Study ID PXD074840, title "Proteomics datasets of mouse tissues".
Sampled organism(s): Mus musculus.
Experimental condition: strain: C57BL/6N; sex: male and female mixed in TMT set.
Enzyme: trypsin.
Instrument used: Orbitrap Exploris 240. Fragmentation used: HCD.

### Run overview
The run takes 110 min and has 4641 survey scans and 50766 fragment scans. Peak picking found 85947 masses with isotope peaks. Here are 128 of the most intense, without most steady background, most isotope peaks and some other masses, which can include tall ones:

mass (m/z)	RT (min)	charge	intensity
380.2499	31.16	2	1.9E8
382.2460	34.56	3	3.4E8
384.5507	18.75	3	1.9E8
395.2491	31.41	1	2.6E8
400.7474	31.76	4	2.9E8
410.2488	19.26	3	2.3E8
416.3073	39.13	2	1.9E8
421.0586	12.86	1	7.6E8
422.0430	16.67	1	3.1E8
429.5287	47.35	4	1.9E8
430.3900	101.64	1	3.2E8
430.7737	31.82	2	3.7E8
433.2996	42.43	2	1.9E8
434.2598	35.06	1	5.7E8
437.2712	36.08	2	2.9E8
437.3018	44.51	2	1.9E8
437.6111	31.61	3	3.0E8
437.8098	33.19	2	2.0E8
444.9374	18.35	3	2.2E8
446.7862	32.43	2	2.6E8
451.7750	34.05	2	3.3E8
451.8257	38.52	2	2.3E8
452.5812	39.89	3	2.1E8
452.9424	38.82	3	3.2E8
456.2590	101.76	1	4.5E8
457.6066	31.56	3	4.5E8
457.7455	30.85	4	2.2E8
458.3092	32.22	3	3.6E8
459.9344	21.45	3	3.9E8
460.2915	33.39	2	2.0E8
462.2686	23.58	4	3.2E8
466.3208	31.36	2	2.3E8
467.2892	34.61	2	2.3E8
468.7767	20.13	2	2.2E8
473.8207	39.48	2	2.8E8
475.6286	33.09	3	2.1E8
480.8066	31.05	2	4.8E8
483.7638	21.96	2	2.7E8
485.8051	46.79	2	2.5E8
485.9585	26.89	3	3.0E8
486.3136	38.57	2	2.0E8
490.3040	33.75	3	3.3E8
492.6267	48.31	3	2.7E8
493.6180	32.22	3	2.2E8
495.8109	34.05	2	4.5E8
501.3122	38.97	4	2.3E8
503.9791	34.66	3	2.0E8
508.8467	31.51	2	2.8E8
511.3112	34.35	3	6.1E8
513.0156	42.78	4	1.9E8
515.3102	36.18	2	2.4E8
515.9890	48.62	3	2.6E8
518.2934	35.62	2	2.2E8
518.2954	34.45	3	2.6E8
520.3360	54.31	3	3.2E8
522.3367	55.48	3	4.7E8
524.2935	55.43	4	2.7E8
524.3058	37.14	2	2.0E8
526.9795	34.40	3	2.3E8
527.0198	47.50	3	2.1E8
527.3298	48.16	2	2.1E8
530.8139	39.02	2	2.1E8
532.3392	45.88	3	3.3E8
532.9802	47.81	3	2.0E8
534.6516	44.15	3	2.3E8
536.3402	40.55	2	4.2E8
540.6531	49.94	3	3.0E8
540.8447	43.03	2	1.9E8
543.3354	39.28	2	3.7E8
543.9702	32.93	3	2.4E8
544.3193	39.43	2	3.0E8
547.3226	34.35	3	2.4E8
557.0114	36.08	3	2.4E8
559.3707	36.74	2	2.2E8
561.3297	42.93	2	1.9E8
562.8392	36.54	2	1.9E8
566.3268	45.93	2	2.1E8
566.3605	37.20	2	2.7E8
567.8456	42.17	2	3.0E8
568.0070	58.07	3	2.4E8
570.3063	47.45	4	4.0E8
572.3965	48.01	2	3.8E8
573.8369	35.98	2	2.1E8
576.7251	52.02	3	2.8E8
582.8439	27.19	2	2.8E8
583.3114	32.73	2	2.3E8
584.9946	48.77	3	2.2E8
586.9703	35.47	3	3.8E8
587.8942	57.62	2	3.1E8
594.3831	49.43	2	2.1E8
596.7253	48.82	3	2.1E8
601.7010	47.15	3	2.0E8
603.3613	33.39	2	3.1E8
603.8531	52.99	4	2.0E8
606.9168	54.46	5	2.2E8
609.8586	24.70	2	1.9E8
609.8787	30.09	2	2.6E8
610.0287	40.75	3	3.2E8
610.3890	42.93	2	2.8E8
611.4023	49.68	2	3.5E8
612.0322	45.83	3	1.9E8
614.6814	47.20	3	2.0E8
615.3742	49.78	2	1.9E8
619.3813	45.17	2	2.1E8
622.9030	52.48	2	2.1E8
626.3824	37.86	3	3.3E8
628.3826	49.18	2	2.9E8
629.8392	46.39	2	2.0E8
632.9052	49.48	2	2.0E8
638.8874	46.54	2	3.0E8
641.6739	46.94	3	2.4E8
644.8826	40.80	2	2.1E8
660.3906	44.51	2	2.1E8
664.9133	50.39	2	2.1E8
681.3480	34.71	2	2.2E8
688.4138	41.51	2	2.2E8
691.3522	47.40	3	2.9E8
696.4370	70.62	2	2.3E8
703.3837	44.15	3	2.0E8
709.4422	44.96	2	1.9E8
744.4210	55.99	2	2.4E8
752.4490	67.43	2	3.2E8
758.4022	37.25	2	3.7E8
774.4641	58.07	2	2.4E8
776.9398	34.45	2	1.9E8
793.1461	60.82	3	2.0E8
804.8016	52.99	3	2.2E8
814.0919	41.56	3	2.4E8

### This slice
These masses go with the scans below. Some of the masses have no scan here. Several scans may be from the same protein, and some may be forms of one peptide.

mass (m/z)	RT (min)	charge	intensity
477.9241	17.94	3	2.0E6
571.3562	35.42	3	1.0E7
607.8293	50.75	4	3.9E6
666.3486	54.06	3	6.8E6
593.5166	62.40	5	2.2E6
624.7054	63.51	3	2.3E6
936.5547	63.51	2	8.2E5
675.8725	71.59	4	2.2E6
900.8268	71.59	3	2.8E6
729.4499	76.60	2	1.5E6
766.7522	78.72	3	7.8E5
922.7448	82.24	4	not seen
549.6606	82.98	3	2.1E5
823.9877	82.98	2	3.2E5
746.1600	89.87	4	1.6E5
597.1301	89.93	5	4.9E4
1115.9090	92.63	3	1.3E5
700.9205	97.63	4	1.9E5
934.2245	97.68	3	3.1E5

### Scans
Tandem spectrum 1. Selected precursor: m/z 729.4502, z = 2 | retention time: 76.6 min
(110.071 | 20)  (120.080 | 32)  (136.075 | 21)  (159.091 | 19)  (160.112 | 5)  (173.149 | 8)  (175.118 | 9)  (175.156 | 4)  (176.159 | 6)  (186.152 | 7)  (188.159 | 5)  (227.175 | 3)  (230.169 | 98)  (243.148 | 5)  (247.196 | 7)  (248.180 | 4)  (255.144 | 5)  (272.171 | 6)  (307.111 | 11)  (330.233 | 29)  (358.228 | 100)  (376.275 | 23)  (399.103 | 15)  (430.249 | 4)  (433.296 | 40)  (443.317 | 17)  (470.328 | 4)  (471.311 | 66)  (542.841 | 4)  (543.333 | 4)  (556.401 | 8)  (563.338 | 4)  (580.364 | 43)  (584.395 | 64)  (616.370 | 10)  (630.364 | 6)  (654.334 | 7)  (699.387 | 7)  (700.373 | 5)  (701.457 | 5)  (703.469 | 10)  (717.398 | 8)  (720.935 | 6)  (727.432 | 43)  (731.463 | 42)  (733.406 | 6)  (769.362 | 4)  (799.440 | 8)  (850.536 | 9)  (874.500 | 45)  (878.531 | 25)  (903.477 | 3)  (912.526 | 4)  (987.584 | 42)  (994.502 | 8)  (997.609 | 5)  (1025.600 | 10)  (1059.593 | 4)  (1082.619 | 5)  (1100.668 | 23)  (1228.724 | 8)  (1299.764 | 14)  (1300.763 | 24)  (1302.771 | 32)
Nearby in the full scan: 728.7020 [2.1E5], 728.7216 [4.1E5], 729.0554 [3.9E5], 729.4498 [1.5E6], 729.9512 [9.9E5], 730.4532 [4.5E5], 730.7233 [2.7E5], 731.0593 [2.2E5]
Ions assigned: 358.228 -> b1; 230.169 -> whole tag; 471.311 -> b2; 584.395 -> b3; 874.500 -> y5; 727.432 -> y4; 580.364 -> y3; 731.463 -> b4; 987.584 -> y6; 433.296 -> y2; 120.080 -> F immonium; 330.233 -> a1; 878.531 -> b5; 1100.668 -> y7; 376.275 -> y1; 443.317 -> a2; 1025.600 -> b6; 703.469 -> a4; 850.536 -> a5; 556.401 -> a3; 720.935 -> parent-NH3²⁺; 997.609 -> a6; 1082.619 -> b7; 563.338 -> y3-NH3; 227.175 -> internal-IL
Interpretation: [TMT6plex]-QILFFFGK[TMT6plex] [high, 99%]
Protein: Peroxisomal succinyl-coenzyme A thioesterase (Acot4, Q8BWN8)

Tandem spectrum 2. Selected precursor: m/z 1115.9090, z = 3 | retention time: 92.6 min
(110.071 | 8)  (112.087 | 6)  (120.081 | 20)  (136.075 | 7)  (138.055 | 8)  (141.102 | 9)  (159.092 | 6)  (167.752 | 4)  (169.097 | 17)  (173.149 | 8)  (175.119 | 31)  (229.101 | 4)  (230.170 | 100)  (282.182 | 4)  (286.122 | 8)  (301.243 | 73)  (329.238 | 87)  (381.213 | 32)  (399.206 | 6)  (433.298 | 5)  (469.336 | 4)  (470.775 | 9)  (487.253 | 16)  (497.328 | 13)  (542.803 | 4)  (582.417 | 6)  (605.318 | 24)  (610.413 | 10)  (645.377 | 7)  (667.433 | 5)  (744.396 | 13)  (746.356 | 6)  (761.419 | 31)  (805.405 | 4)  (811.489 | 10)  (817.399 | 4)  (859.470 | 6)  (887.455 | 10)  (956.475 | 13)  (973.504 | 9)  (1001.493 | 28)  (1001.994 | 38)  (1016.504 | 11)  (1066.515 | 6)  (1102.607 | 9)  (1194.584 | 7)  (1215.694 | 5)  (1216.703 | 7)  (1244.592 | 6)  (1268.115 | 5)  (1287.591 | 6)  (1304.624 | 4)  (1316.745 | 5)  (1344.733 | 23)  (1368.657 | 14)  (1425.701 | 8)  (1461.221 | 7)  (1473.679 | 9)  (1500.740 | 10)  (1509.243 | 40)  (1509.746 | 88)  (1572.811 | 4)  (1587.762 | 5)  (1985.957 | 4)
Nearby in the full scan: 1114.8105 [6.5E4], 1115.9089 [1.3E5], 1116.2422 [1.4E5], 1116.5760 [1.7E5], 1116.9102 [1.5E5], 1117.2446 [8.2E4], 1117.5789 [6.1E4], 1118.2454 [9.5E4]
Ions assigned: 230.170 -> whole tag; 1509.746 -> y27²⁺ iso1; 329.238 -> b1; 301.243 -> a1; 1509.243 -> y27²⁺; 1001.994 -> y16²⁺ iso1; 381.213 -> y5²⁺; 761.419 -> y5; 175.119 -> y1; 1001.493 -> y16²⁺; 605.318 -> y4; 1344.733 -> b12; 120.081 -> F immonium; 169.097 -> internal-PA; 487.253 -> y7²⁺; 1368.657 -> y24²⁺; 497.328 -> b3; 744.396 -> y5-NH3; 956.475 -> y7-NH3; 1500.740 -> y27-NH3²⁺; 811.489 -> b7; 887.455 -> y14²⁺; 610.413 -> b4; 973.504 -> y7; 1102.607 -> b10; 1473.679 -> y11-NH3; 141.102 -> internal-PA-CO; 286.122 -> internal-PMG; 1194.584 -> y20²⁺; 1216.703 -> b11 iso1; 399.206 -> internal-PMGL; 1287.591 -> y10-NH3; 159.092 -> W immonium; 582.417 -> a4; 112.087 -> R-NH3 immonium; 1215.694 -> b11; 1316.745 -> a12; 667.433 -> b5; 1268.115 -> y21²⁺; 469.336 -> a3; 282.182 -> internal-PAL; 229.101 -> internal-PM; 1304.624 -> y10
Interpretation: [TMT6plex]-VPALGGSFSGLEPMGLLWAMEPDRPFWR [high, 99%]
Protein: Peroxisomal succinyl-coenzyme A thioesterase (Acot4, Q8BWN8)

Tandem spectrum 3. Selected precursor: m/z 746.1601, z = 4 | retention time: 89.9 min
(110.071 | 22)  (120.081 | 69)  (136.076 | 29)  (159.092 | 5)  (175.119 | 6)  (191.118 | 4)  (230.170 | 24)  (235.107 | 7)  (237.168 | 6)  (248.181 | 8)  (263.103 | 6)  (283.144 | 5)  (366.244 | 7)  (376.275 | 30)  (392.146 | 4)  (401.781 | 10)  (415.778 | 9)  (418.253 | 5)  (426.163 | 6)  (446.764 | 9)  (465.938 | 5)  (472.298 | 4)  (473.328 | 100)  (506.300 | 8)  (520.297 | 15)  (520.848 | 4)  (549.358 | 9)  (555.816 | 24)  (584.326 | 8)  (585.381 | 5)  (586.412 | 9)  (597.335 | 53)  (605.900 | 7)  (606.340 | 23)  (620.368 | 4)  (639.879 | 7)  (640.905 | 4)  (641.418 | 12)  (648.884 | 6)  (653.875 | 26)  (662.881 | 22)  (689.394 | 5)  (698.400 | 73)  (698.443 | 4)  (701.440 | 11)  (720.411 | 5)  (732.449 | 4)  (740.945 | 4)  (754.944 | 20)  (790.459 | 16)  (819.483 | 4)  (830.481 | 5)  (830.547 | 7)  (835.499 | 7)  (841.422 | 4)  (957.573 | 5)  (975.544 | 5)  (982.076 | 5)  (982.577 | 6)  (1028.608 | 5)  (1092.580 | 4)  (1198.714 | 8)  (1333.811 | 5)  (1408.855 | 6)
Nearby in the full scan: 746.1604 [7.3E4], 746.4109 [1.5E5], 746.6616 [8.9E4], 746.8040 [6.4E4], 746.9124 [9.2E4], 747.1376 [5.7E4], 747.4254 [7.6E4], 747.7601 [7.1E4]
Ions assigned: 473.328 -> y2; 698.400 -> b13²⁺; 120.081 -> F immonium; 597.335 -> b11-H2O²⁺; 376.275 -> y1; 136.076 -> Y immonium; 653.875 -> b12-H2O²⁺; 230.170 -> whole tag; 555.816 -> b10²⁺; 606.340 -> b11²⁺; 662.881 -> b12²⁺; 110.071 -> H immonium; 754.944 -> b14²⁺; 790.459 -> b15²⁺; 520.297 -> b9²⁺; 641.418 -> b5; 701.440 -> y4; 446.764 -> b8²⁺; 586.412 -> y3; 835.499 -> b7; 235.107 -> internal-DF-CO; 263.103 -> internal-DF; 237.168 -> y2²⁺; 426.163 -> internal-FYD; 830.481 -> y5; 689.394 -> b13-H2O²⁺; 418.253 -> b7²⁺; 392.146 -> internal-DFE; 1092.580 -> y7; 698.443 -> b6
Interpretation: [TMT6plex]-AGLVAGHGFATLALAFYDFEDLPK[TMT6plex] [high, 99%]
Protein: Peroxisomal succinyl-coenzyme A thioesterase (Acot4, Q8BWN8)

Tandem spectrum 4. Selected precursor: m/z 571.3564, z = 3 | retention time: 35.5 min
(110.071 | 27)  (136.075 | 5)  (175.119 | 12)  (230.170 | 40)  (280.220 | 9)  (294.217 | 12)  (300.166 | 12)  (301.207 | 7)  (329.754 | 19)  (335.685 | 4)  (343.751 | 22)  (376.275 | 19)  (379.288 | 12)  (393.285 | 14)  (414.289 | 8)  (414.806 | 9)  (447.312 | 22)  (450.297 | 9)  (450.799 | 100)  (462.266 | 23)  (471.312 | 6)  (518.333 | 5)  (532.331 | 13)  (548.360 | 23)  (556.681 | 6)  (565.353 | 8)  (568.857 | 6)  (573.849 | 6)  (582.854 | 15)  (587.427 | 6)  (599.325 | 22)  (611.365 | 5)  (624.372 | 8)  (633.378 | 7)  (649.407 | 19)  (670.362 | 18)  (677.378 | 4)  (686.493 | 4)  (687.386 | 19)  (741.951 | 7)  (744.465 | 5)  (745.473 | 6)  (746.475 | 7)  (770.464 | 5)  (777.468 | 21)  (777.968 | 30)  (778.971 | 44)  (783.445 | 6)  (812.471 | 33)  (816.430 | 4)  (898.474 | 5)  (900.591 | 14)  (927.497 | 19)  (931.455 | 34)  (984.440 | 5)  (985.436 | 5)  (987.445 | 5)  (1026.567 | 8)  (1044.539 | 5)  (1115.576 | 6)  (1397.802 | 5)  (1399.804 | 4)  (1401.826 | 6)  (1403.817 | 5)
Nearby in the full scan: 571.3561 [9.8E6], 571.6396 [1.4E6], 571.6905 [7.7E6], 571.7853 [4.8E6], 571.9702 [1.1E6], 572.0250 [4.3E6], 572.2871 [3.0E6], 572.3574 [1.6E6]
Ions assigned: 450.799 -> b4²⁺; 230.170 -> whole tag; 812.471 -> y5; 548.360 -> y3; 343.751 -> b2²⁺; 447.312 -> y2; 649.407 -> y4; 927.497 -> y6; 376.275 -> y1; 582.854 -> b6²⁺; 900.591 -> b4; 393.285 -> b3²⁺; 532.331 -> b5²⁺; 294.217 -> b1²⁺; 1026.567 -> y7; 565.353 -> parent-H2O³⁺; 624.372 -> b7-H2O²⁺; 633.378 -> b7²⁺; 587.427 -> b1; 573.849 -> b6-H2O²⁺; 136.075 -> Y immonium; 686.493 -> b2
Interpretation: [TMT6plex]-K[TMT6plex]VVDYTTAK[TMT6plex] [high, 99%]
Protein: Ras-related protein Rab-1A (Rab1a, P62821)
Apparently also in the isolation window: [TMT6plex]-AIGTDEDLAHSSIR/3 at m/z 571.97, with 175.119 -> y1; 414.289 -> b2; 462.266 -> y4; 471.312 -> b3; 599.325 -> y5; 670.362 -> y6; 687.386 -> b5; 783.445 -> y7; 816.430 -> b6; 898.474 -> y8; 931.455 -> b7; 1044.539 -> b8; 1115.576 -> b9

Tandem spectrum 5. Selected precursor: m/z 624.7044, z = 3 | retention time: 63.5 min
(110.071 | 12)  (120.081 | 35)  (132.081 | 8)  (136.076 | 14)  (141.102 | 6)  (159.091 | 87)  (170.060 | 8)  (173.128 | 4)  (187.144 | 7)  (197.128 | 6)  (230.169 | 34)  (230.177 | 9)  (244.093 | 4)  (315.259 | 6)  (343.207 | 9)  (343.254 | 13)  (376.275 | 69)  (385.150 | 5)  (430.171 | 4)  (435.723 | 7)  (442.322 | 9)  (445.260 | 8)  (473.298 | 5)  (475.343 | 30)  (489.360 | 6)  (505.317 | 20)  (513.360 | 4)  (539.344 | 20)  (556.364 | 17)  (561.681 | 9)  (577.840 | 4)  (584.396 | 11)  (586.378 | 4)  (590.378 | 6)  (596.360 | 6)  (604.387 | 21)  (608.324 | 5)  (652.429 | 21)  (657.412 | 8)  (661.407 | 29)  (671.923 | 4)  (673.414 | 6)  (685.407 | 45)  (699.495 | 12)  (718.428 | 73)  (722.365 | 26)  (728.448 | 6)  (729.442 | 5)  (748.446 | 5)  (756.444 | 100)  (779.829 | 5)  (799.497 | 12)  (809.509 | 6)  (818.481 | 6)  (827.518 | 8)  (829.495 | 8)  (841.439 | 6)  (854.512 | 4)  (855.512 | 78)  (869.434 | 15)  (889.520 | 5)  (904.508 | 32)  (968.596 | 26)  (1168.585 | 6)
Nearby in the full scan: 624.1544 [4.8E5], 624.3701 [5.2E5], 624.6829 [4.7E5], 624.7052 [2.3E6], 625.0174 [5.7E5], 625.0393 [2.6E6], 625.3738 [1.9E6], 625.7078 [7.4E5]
Ions assigned: 756.444 -> b5; 159.091 -> W immonium; 855.512 -> b6; 718.428 -> y5; 376.275 -> y1; 685.407 -> b4; 230.169 -> whole tag; 904.508 -> y6; 475.343 -> y2; 661.407 -> y4; 968.596 -> b7; 604.387 -> y3; 556.364 -> b3; 343.254 -> b1; 442.322 -> b2; 827.518 -> a6; 657.412 -> a4; 315.259 -> a1; 728.448 -> a5; 430.171 -> internal-WGGE; 586.378 -> y3-H2O; 244.093 -> internal-NE
Interpretation: [TMT6plex]-IVNEAVIWGGEVK[TMT6plex] [high, 99%]
Protein: Peroxisomal succinyl-coenzyme A thioesterase (Acot4, Q8BWN8)

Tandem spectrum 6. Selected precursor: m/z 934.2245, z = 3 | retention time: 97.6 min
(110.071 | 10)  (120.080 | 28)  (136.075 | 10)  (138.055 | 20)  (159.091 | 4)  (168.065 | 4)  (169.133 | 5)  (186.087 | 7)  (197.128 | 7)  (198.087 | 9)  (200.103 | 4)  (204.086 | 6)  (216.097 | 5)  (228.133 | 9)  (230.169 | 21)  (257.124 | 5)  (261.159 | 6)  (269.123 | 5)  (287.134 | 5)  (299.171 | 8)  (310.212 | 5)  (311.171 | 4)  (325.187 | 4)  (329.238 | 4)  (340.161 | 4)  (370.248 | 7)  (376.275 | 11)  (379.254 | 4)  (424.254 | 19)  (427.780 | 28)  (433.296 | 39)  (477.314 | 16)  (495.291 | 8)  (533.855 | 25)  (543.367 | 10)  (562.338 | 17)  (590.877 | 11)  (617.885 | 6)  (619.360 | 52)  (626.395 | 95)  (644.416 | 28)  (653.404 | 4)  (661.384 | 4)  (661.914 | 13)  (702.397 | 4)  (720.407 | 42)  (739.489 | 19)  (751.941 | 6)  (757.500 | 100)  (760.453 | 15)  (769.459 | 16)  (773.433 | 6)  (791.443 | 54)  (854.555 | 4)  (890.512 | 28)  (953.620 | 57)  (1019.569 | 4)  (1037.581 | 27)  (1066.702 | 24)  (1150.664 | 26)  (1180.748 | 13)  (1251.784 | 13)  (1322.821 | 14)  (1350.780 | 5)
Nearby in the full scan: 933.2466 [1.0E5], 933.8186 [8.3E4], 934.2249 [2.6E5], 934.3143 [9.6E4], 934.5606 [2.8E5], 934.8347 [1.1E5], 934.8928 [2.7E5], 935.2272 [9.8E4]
Ions assigned: 757.500 -> b5; 953.620 -> b7; 791.443 -> y6; 619.360 -> y4; 720.407 -> y5; 433.296 -> y2; 644.416 -> b4; 890.512 -> y7; 120.080 -> F immonium; 1037.581 -> y8; 1150.664 -> y9; 1066.702 -> b8; 230.169 -> whole tag; 424.254 -> internal-PVLN; 739.489 -> b5-H2O; 562.338 -> y3; 1322.821 -> b11; 1251.784 -> b10; 1180.748 -> b9; 376.275 -> y1; 543.367 -> b3; 198.087 -> internal-QS-H2O; 228.133 -> internal-LN; 299.171 -> internal-LNA; 495.291 -> internal-PVLNA; 186.087 -> internal-NA; 197.128 -> internal-PV; 261.159 -> internal-IF; 773.433 -> y6-H2O; 310.212 -> internal-LPV; 1350.780 -> y11; 216.097 -> internal-QS; 269.123 -> internal-AQS-H2O; 287.134 -> internal-AQS; 257.124 -> internal-NAA; 169.133 -> internal-PV-CO; 702.397 -> y5-H2O; 200.103 -> internal-AQ; 1019.569 -> y8-H2O; 329.238 -> b1; 854.555 -> b6
Interpretation: [TMT6plex]-VTLTLPVLNAAQSIIFVATGEGK[TMT6plex] [high, 99%]
Protein: 6-phosphogluconolactonase (Pgls, Q9CQ60)

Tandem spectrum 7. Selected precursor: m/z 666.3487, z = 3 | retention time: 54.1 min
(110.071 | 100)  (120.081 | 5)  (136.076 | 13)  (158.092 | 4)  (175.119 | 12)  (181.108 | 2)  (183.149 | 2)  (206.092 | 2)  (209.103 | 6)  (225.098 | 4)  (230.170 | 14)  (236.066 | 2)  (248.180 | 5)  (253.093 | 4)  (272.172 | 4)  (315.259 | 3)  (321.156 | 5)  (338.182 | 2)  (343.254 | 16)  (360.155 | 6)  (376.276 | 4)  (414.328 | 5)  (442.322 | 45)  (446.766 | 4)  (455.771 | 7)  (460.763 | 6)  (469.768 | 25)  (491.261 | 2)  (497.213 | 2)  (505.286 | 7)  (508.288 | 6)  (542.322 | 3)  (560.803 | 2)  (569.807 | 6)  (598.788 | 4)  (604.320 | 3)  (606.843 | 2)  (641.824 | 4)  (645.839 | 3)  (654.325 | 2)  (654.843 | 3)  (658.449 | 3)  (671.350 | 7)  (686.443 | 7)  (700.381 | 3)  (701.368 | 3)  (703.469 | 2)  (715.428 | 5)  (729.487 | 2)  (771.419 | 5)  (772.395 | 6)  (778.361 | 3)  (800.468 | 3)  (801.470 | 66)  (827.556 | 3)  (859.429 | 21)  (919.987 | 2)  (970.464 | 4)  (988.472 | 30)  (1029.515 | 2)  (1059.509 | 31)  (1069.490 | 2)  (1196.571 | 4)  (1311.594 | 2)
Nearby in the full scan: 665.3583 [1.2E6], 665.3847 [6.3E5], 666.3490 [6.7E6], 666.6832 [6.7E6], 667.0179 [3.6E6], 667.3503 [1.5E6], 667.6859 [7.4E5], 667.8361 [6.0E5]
Ions assigned: 110.071 -> H immonium; 801.470 -> b5; 442.322 -> b2; 1059.509 -> y9; 988.472 -> y8; 469.768 -> b6²⁺; 859.429 -> y7; 343.254 -> b1; 230.170 -> whole tag; 136.076 -> Y immonium; 175.119 -> y1; 671.350 -> y5; 505.286 -> b7²⁺; 686.443 -> b4; 569.807 -> b8²⁺; 209.103 -> internal-HA; 772.395 -> y6; 460.763 -> b6-H2O²⁺; 508.288 -> y4; 360.155 -> internal-PFD; 120.081 -> F immonium; 414.328 -> a2; 321.156 -> y2-NH3; 970.464 -> y8-H2O; 158.092 -> y1-NH3; 253.093 -> internal-DH; 225.098 -> internal-DH-CO; 598.788 -> y10²⁺; 1196.571 -> y10; 658.449 -> a4; 315.259 -> a1; 604.320 -> b9-H2O²⁺; 778.361 -> y13²⁺; 654.843 -> b10-H2O²⁺; 338.182 -> y2; 1311.594 -> y11; 560.803 -> b8-H2O²⁺; 181.108 -> internal-HA-CO; 491.261 -> y4-NH3; 497.213 -> internal-PFDH; 654.325 -> y5-NH3
Interpretation: [TMT6plex]-LVPFDHAESTYGLYR [high, 99%]
Protein: 6-phosphogluconolactonase (Pgls, Q9CQ60)

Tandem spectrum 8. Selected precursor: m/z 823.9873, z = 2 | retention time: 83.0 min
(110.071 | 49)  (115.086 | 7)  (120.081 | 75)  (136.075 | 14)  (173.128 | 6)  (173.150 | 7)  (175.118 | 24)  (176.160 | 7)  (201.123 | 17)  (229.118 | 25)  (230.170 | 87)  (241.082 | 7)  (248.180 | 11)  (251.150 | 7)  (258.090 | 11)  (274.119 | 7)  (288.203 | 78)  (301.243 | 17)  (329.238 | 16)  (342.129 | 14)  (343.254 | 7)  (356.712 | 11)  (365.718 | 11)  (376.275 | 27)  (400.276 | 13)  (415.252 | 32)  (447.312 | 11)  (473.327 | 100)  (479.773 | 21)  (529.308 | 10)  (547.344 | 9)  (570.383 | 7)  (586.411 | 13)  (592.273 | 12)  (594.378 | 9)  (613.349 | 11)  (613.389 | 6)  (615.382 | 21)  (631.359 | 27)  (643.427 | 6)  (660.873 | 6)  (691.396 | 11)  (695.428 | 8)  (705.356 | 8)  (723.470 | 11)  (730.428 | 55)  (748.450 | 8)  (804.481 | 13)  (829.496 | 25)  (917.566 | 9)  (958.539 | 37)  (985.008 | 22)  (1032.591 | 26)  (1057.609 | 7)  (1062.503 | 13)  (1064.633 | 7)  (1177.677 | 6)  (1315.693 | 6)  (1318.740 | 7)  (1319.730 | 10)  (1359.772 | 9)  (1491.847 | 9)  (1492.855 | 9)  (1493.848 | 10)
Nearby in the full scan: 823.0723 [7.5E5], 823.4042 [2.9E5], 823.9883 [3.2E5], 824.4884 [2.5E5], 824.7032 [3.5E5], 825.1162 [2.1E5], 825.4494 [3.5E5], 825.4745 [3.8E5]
Ions assigned: 230.170 -> whole tag; 288.203 -> y2; 120.081 -> F immonium; 1032.591 -> b8; 175.118 -> y1; 615.382 -> y5; 301.243 -> a1; 329.238 -> b1; 804.481 -> b6; 400.276 -> b2; 691.396 -> b5; 917.566 -> b7; 1359.772 -> b11; 547.344 -> b3; 1318.740 -> y12
Interpretation: [TMT6plex]-VAFSGILDIVDIR [high, 99%]
Protein: Peroxisomal succinyl-coenzyme A thioesterase (Acot4, Q8BWN8)

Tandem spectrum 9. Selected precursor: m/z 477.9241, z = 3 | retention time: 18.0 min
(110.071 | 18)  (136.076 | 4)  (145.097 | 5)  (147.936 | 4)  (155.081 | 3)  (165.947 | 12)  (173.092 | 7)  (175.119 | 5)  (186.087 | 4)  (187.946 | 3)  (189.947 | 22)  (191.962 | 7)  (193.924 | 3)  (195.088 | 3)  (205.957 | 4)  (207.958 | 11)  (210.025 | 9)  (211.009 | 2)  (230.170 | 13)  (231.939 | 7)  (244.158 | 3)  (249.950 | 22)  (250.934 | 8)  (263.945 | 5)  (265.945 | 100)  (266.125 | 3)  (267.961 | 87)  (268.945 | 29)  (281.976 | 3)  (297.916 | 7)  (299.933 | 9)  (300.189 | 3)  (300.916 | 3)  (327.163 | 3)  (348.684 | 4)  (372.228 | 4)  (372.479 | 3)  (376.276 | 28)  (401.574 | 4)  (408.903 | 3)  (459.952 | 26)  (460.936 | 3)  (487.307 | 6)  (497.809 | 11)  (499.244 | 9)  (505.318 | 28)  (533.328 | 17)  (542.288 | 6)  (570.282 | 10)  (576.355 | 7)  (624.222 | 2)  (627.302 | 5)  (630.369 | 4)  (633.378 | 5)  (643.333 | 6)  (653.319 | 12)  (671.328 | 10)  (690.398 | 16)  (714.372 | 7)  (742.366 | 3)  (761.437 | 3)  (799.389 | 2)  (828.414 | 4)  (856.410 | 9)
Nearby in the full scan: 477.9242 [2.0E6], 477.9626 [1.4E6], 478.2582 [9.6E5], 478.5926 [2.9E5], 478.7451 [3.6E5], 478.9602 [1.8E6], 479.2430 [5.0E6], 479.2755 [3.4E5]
Ions assigned: 505.318 -> y2; 376.276 -> y1; 690.398 -> y5; 230.170 -> whole tag; 653.319 -> b7-H2O; 671.328 -> b7; 570.282 -> b6; 499.244 -> b5; 856.410 -> b10; 576.355 -> y3; 714.372 -> a8; 487.307 -> y2-H2O; 643.333 -> a7; 542.288 -> a6; 633.378 -> y4; 186.087 -> internal-AGG; 828.414 -> a10; 244.158 -> y2-H2O²⁺; 327.163 -> b3-H2O; 761.437 -> y6; 742.366 -> b8; 799.389 -> b9
Interpretation: RMGPGATAGGAEK[TMT6plex] [high, 99%]
Protein: Ras-related protein Rab-1A (Rab1a, P62821)

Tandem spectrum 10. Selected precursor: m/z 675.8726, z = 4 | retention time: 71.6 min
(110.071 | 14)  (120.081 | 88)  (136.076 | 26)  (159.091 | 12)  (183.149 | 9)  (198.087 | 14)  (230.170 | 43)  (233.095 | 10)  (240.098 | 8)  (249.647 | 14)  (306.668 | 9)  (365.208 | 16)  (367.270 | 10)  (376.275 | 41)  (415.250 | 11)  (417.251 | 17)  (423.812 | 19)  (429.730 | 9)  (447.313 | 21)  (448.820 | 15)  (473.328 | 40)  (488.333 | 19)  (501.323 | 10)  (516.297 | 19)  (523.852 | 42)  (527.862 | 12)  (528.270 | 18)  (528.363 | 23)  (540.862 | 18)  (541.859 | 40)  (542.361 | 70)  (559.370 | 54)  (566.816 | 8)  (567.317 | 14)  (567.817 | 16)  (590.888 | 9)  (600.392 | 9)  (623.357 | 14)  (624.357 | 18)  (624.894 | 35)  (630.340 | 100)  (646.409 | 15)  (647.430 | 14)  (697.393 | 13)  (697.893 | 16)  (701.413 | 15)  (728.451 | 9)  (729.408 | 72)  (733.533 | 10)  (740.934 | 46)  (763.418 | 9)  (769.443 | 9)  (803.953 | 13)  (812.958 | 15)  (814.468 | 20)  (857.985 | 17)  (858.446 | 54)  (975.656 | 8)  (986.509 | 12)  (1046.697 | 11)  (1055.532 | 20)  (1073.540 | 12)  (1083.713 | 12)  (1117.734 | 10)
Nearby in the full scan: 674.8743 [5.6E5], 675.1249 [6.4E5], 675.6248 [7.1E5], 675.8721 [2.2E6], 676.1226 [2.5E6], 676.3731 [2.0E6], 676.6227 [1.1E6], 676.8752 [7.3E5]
Ions assigned: 630.340 -> b4; 120.081 -> F immonium; 729.408 -> b5; 858.446 -> b6; 559.370 -> y6²⁺; 740.934 -> y9²⁺; 230.170 -> whole tag; 523.852 -> y5²⁺; 376.275 -> y1; 624.894 -> y7²⁺; 814.468 -> y10²⁺; 1055.532 -> b8-H2O; 516.297 -> b3; 488.333 -> y4²⁺; 423.812 -> y3²⁺; 857.985 -> y11²⁺; 701.413 -> a5; 1073.540 -> b8; 986.509 -> b7; 1046.697 -> y5; 415.250 -> b2; 733.533 -> y2; 1117.734 -> y6; 233.095 -> internal-MT; 367.270 -> y2²⁺; 600.392 -> internal-EIK[TMT6plex]; 975.656 -> y4
Interpretation: [TMT6plex]-NATNVEQSFMTMAAEIK[TMT6plex]K[TMT6plex] [high, 99%]
Protein: Ras-related protein Rab-1A (Rab1a, P62821)

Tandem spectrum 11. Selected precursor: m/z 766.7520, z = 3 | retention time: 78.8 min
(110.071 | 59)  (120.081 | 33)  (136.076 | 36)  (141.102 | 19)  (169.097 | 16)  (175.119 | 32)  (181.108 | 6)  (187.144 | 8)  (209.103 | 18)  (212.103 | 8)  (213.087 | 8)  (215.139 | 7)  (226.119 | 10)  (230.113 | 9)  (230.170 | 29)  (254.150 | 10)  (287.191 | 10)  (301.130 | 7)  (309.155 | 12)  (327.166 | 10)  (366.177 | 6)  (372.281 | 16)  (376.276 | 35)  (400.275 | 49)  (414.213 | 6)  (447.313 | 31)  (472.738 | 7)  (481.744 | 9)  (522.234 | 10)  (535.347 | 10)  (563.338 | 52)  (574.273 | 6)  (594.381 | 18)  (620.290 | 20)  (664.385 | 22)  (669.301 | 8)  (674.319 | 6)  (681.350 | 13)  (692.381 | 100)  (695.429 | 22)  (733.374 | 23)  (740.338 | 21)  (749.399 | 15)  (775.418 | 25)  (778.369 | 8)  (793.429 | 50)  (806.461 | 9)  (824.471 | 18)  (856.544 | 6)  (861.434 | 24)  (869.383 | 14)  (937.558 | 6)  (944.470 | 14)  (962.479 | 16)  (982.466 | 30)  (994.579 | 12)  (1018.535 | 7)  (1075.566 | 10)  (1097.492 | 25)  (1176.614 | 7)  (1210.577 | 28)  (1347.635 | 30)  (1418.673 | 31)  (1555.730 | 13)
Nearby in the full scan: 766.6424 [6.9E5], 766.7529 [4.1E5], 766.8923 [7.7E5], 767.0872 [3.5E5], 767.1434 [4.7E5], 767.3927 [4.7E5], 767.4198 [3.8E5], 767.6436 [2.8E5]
Ions assigned: 376.276 -> y1; 120.081 -> F immonium; 447.313 -> y2; 230.170 -> whole tag; 861.434 -> b6; 733.374 -> b5; 695.429 -> y4; 620.290 -> b4; 594.381 -> y3; 824.471 -> y5; 962.479 -> b7; 944.470 -> b7-H2O; 994.579 -> y7; 1075.566 -> b8; 806.461 -> y5-H2O; 1176.614 -> b9; 937.558 -> y6
Interpretation: [TMT6plex]-DGMSLQTLTQGLETFAK[TMT6plex] [high, 99%]
Protein: Magnesium-dependent phosphatase 1 (Mdp1, Q9D967)
Apparently also in the isolation window: [TMT6plex]-GIYETPAGTILYHAHLDIEAFTMDR/4 at m/z 766.64, with 175.119 -> y1; 400.275 -> b2; 522.234 -> y4; 563.338 -> b3; 669.301 -> y5; 692.381 -> b4; 740.338 -> y6; 793.429 -> b5; 869.383 -> y7; 982.466 -> y8; 1018.535 -> b8; 1097.492 -> y9; 1210.577 -> y10; 1347.635 -> y11; 1418.673 -> y12; 1555.730 -> y13

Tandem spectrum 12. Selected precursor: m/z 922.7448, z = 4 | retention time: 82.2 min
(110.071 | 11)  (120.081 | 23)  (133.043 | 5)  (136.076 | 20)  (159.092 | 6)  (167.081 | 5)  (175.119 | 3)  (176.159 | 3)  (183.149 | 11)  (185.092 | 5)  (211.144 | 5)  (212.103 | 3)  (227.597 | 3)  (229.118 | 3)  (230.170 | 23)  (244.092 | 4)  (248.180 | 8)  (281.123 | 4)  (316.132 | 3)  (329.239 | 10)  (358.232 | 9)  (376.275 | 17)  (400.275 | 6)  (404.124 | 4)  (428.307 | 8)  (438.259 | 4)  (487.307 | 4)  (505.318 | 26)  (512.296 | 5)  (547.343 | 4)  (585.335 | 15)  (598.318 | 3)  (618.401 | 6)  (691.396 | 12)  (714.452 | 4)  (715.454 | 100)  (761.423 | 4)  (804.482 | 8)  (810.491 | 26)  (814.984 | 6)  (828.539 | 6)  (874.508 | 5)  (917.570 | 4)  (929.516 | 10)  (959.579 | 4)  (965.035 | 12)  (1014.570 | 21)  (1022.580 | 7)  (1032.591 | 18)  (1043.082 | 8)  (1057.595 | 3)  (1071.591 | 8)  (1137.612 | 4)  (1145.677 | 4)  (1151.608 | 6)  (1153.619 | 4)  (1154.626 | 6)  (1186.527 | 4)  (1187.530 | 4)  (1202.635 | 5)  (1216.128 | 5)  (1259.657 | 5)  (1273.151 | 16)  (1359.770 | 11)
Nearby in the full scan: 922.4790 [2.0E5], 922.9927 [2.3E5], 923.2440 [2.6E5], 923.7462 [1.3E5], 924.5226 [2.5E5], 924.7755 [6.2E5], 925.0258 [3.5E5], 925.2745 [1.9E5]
Relative to scan 8, this peptide measures about 2040.99 Da heavier. Shared peaks include that scan's b1, b2, b3, b5, b6, b7, b8 and b11.
Ions assigned: 715.454 -> y4; 505.318 -> y2; 120.081 -> F immonium; 230.170 -> whole tag; 1014.570 -> b17²⁺; 1032.591 -> b8; 376.275 -> y1; 1273.151 -> b22²⁺; 691.396 -> b5; 965.035 -> b16²⁺; 1359.770 -> b11; 183.149 -> internal-IP-CO; 329.239 -> b1; 929.516 -> b15²⁺; 358.232 -> y4²⁺; 804.482 -> b6; 1043.082 -> b18²⁺; 1071.591 -> b19²⁺; 828.539 -> y5; 618.401 -> y3; 1151.608 -> b20²⁺; 400.275 -> b2; 814.984 -> b13²⁺; 211.144 -> internal-IP; 1216.128 -> b21²⁺; 185.092 -> internal-PS; 133.043 -> C(cam) immonium; 167.081 -> internal-PS-H2O; 547.343 -> b3; 1145.677 -> b9; 959.579 -> y6; 244.092 -> internal-EN; 404.124 -> internal-C[Carbamidomethyl]EN; 487.307 -> y2-H2O; 917.570 -> b7; 229.118 -> internal-LD; 212.103 -> internal-NP; 316.132 -> internal-PSM
Interpretation: [TMT6plex]-VAFSGILDIVDIRNDAVGGC[Carbamidomethyl]ENPSMIPIEK[TMT6plex] [high, 99%]
Protein: Peroxisomal succinyl-coenzyme A thioesterase (Acot4, Q8BWN8)

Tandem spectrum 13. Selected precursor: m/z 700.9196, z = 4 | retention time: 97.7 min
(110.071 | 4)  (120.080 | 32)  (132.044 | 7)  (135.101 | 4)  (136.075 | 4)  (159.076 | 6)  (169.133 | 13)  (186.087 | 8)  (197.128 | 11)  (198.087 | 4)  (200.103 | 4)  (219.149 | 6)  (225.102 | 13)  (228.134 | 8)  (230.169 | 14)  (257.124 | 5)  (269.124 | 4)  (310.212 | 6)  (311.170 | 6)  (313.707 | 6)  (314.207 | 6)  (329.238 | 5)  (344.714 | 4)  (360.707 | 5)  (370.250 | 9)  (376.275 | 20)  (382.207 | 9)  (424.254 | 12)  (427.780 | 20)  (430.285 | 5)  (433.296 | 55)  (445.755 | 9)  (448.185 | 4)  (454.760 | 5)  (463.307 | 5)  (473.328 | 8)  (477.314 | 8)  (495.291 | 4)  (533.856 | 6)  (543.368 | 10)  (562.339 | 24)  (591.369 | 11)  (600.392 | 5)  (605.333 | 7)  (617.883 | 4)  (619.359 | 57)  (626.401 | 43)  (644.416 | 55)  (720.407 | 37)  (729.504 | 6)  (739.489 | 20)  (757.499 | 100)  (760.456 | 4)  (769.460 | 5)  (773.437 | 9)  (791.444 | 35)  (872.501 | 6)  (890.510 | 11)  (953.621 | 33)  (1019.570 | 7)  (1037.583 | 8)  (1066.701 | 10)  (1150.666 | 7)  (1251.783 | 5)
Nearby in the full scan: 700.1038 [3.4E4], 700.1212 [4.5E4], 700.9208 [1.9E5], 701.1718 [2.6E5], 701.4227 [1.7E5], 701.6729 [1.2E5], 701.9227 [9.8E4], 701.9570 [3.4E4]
The same neutral mass as scan 6, in a different charge state and at about the same time. Shared peaks include that scan's y2, y3, y4, y5, y6, y7, y8 and y9.
Ions assigned: 757.499 -> b5; 619.359 -> y4; 644.416 -> b4; 433.296 -> y2; 626.401 -> b4-H2O; 720.407 -> y5; 791.444 -> y6; 953.621 -> b7; 120.080 -> F immonium; 562.339 -> y3; 739.489 -> b5-H2O; 376.275 -> y1; 230.169 -> whole tag; 169.133 -> internal-PV-CO; 424.254 -> internal-PVLN; 197.128 -> internal-PV; 890.510 -> y7; 1066.701 -> b8; 543.368 -> b3; 773.437 -> y6-H2O; 445.755 -> y7²⁺; 186.087 -> internal-NA; 228.134 -> internal-LN; 1037.583 -> y8; 1019.570 -> y8-H2O; 1150.666 -> y9; 159.076 -> internal-TG; 872.501 -> y7-H2O; 310.212 -> internal-LPV; 729.504 -> a5; 314.207 -> internal-SII; 257.124 -> internal-NAA; 430.285 -> b2; 360.707 -> y5²⁺; 1251.783 -> b10; 329.238 -> b1; 200.103 -> internal-AQ; 495.291 -> internal-PVLNA
Interpretation: [TMT6plex]-VTLTLPVLNAAQSIIFVATGEGK[TMT6plex] [high, 99%]
Protein: 6-phosphogluconolactonase (Pgls, Q9CQ60)

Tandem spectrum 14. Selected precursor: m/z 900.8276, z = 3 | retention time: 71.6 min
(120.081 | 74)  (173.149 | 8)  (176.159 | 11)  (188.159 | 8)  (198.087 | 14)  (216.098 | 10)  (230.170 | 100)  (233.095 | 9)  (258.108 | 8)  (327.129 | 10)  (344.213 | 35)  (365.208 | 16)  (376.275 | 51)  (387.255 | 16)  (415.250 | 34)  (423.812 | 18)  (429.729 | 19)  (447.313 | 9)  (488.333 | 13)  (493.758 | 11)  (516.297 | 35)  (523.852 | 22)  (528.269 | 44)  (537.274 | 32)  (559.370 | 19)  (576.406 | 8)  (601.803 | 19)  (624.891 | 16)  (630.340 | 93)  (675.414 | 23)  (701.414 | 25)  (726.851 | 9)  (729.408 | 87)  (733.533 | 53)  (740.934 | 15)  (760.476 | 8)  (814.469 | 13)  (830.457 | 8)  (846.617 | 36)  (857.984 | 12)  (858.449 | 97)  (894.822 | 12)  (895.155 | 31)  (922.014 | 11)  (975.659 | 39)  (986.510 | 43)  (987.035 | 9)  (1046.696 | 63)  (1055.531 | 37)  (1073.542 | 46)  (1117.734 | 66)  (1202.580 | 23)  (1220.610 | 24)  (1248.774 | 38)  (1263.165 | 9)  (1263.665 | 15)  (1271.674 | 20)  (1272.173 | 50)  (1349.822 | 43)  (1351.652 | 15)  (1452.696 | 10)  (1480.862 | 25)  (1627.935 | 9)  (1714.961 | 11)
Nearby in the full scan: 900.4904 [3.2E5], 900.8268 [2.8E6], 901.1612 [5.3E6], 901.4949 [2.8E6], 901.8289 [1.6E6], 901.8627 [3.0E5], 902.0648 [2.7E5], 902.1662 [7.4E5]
The same neutral mass as scan 10, in a different charge state and at about the same time. Shared peaks include that scan's y5, y5²⁺, y6, y6²⁺, y7²⁺, y9²⁺, y10²⁺ and y11²⁺.
Ions assigned: 230.170 -> whole tag; 858.449 -> b6; 630.340 -> b4; 729.408 -> b5; 120.081 -> F immonium; 1117.734 -> y6; 1046.696 -> y5; 733.533 -> y2; 376.275 -> y1; 1073.542 -> b8; 986.510 -> b7; 1349.822 -> y8; 975.659 -> y4; 1248.774 -> y7; 1055.531 -> b8-H2O; 846.617 -> y3; 344.213 -> b1; 516.297 -> b3; 415.250 -> b2; 895.155 -> parent-NH3³⁺; 701.414 -> a5; 1480.862 -> y9; 1220.610 -> b9; 675.414 -> y8²⁺; 523.852 -> y5²⁺; 559.370 -> y6²⁺; 423.812 -> y3²⁺; 624.891 -> y7²⁺; 387.255 -> a2; 740.934 -> y9²⁺; 1351.652 -> b10; 198.087 -> internal-TN-H2O; 814.469 -> y10²⁺; 488.333 -> y4²⁺; 894.822 -> parent-H2O³⁺; 857.984 -> y11²⁺; 922.014 -> y12²⁺; 1714.961 -> y11; 1452.696 -> b11; 216.098 -> internal-TN; 233.095 -> internal-MT; 1627.935 -> y10; 830.457 -> a6; 258.108 -> internal-EQ
Interpretation: [TMT6plex]-NATNVEQSFMTMAAEIK[TMT6plex]K[TMT6plex] [high, 99%]
Protein: Ras-related protein Rab-1A (Rab1a, P62821)

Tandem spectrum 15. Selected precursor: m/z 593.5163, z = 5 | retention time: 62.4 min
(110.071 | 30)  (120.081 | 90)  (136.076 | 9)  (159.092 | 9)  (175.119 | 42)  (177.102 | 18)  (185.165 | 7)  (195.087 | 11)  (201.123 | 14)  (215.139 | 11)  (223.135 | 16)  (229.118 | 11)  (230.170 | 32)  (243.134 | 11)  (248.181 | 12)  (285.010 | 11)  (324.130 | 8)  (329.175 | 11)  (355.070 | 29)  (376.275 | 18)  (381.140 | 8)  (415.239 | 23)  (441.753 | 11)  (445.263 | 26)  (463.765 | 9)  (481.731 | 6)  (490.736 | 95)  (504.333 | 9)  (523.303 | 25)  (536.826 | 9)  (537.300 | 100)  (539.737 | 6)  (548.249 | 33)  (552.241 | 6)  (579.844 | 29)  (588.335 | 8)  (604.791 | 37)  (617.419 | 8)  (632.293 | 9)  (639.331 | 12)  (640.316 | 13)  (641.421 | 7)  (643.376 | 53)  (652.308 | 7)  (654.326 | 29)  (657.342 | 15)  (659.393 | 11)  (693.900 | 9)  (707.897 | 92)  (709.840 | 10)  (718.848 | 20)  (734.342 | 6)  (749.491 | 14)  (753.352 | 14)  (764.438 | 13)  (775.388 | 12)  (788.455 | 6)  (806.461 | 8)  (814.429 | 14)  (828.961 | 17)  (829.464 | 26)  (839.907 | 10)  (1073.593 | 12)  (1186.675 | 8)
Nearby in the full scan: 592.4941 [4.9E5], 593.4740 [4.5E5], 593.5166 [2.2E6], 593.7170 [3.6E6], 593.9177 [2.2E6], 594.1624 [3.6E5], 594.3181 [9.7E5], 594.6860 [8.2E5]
Ions assigned: 537.300 -> b7²⁺; 490.736 -> y9²⁺; 707.897 -> b10²⁺; 120.081 -> F immonium; 643.376 -> b9²⁺; 175.119 -> y1; 604.791 -> y11²⁺; 548.249 -> y10²⁺; 230.170 -> whole tag; 110.071 -> H immonium; 654.326 -> y12²⁺; 445.263 -> y4; 829.464 -> b5; 415.239 -> b5²⁺; 718.848 -> y13²⁺; 828.961 -> b12²⁺; 223.135 -> y4²⁺; 657.342 -> y6; 201.123 -> internal-VE-CO; 640.316 -> y6-NH3; 764.438 -> b11²⁺; 639.331 -> y6-H2O; 1073.593 -> b7; 775.388 -> y14²⁺; 215.139 -> internal-EL-CO; 195.087 -> internal-GH; 243.134 -> internal-EL; 229.118 -> internal-VE; 329.175 -> y6²⁺; 709.840 -> y13-H2O²⁺; 839.907 -> y15²⁺; 463.765 -> b6²⁺; 1186.675 -> b8; 324.130 -> internal-GHE; 539.737 -> y10-NH3²⁺; 481.731 -> y9-H2O²⁺
Interpretation: [TMT6plex]-RDVQTPFLVELEVLDGHEPDGGRR [high, 99%]
Protein: Peroxisomal succinyl-coenzyme A thioesterase (Acot4, Q8BWN8)

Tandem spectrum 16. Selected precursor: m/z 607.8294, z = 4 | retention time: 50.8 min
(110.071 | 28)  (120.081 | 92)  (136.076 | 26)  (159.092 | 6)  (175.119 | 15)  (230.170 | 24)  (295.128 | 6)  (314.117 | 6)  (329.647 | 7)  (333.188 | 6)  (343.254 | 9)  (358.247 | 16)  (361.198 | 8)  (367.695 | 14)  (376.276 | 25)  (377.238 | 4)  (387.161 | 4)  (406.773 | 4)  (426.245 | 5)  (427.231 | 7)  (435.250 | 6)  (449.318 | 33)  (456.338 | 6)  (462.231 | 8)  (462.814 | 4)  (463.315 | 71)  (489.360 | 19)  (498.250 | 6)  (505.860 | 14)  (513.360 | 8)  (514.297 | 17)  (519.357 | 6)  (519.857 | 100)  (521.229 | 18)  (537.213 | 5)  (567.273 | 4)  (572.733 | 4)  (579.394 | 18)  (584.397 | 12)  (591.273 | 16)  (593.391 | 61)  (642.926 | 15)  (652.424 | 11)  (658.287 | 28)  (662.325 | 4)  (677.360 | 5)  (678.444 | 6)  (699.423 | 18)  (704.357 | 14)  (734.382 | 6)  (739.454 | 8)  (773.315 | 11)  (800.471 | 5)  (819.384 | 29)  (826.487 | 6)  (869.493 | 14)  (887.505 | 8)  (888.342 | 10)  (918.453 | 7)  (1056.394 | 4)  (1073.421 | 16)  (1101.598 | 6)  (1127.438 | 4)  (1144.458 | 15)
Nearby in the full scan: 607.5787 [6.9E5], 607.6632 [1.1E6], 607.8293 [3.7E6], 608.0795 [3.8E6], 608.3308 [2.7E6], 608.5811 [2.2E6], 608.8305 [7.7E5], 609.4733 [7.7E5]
Ions assigned: 519.857 -> b6²⁺; 120.081 -> F immonium; 463.315 -> b5²⁺; 593.391 -> b7²⁺; 110.071 -> H immonium; 658.287 -> y4; 230.170 -> whole tag; 521.229 -> y3; 358.247 -> b3²⁺; 1073.421 -> y8; 1144.458 -> y9; 175.119 -> y1; 642.926 -> b8²⁺; 773.315 -> y5; 888.342 -> y6; 361.198 -> y2; 329.647 -> y4²⁺; 159.092 -> W immonium; 678.444 -> b9²⁺; 537.213 -> y8²⁺; 406.773 -> b4²⁺; 1056.394 -> y8-NH3; 1127.438 -> y9-NH3; 387.161 -> y5²⁺; 572.733 -> y9²⁺
Interpretation: [TMT6plex]-AK[TMT6plex]GPILFVAGQDDHC[Carbamidomethyl]WR [high, 99%]
Protein: Peroxisomal succinyl-coenzyme A thioesterase (Acot4, Q8BWN8)

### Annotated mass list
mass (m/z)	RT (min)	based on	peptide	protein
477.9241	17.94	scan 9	RMGPGATAGGAEK[TMT6plex]	Rab1a
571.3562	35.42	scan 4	[TMT6plex]-K[TMT6plex]VVDYTTAK[TMT6plex]	Rab1a
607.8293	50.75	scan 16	[TMT6plex]-AK[TMT6plex]GPILFVAGQDDHC[Carbamidomethyl]WR	Acot4
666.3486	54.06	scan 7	[TMT6plex]-LVPFDHAESTYGLYR	Pgls
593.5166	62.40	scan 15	[TMT6plex]-RDVQTPFLVELEVLDGHEPDGGRR	Acot4
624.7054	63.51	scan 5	[TMT6plex]-IVNEAVIWGGEVK[TMT6plex]	Acot4
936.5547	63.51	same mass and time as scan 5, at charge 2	[TMT6plex]-IVNEAVIWGGEVK[TMT6plex]	Acot4
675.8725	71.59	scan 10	[TMT6plex]-NATNVEQSFMTMAAEIK[TMT6plex]K[TMT6plex]	Rab1a
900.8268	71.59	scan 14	[TMT6plex]-NATNVEQSFMTMAAEIK[TMT6plex]K[TMT6plex]	Rab1a
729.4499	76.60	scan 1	[TMT6plex]-QILFFFGK[TMT6plex]	Acot4
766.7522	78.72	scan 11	[TMT6plex]-DGMSLQTLTQGLETFAK[TMT6plex]	Mdp1
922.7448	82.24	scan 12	[TMT6plex]-VAFSGILDIVDIRNDAVGGC[Carbamidomethyl]ENPSMIPIEK[TMT6plex]	Acot4
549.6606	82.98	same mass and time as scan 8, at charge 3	[TMT6plex]-VAFSGILDIVDIR	Acot4
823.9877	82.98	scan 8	[TMT6plex]-VAFSGILDIVDIR	Acot4
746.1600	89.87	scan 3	[TMT6plex]-AGLVAGHGFATLALAFYDFEDLPK[TMT6plex]	Acot4
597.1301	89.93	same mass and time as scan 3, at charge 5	[TMT6plex]-AGLVAGHGFATLALAFYDFEDLPK[TMT6plex]	Acot4
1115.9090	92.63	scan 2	[TMT6plex]-VPALGGSFSGLEPMGLLWAMEPDRPFWR	Acot4
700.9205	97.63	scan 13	[TMT6plex]-VTLTLPVLNAAQSIIFVATGEGK[TMT6plex]	Pgls
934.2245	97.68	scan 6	[TMT6plex]-VTLTLPVLNAAQSIIFVATGEGK[TMT6plex]	Pgls

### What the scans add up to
- Scans 1, 2, 3, 5, 8, 12, 15 and 16: 8 peptides of Peroxisomal succinyl-coenzyme A thioesterase (Acot4, Q8BWN8). These scans cover residues 65-92, 96-119, 175-198, 284-330, 377-389 and 401-408 of its 421 residues.
- Scans 4, 9, 10 and 14: 3 peptides of Ras-related protein Rab-1A (Rab1a, P62821). These scans cover residues 132-140 and 157-187 of its 205 residues.
- Scans 6, 7 and 13: 2 peptides of 6-phosphogluconolactonase (Pgls, Q9CQ60). These scans cover residues 82-96 and 186-208 of its 257 residues.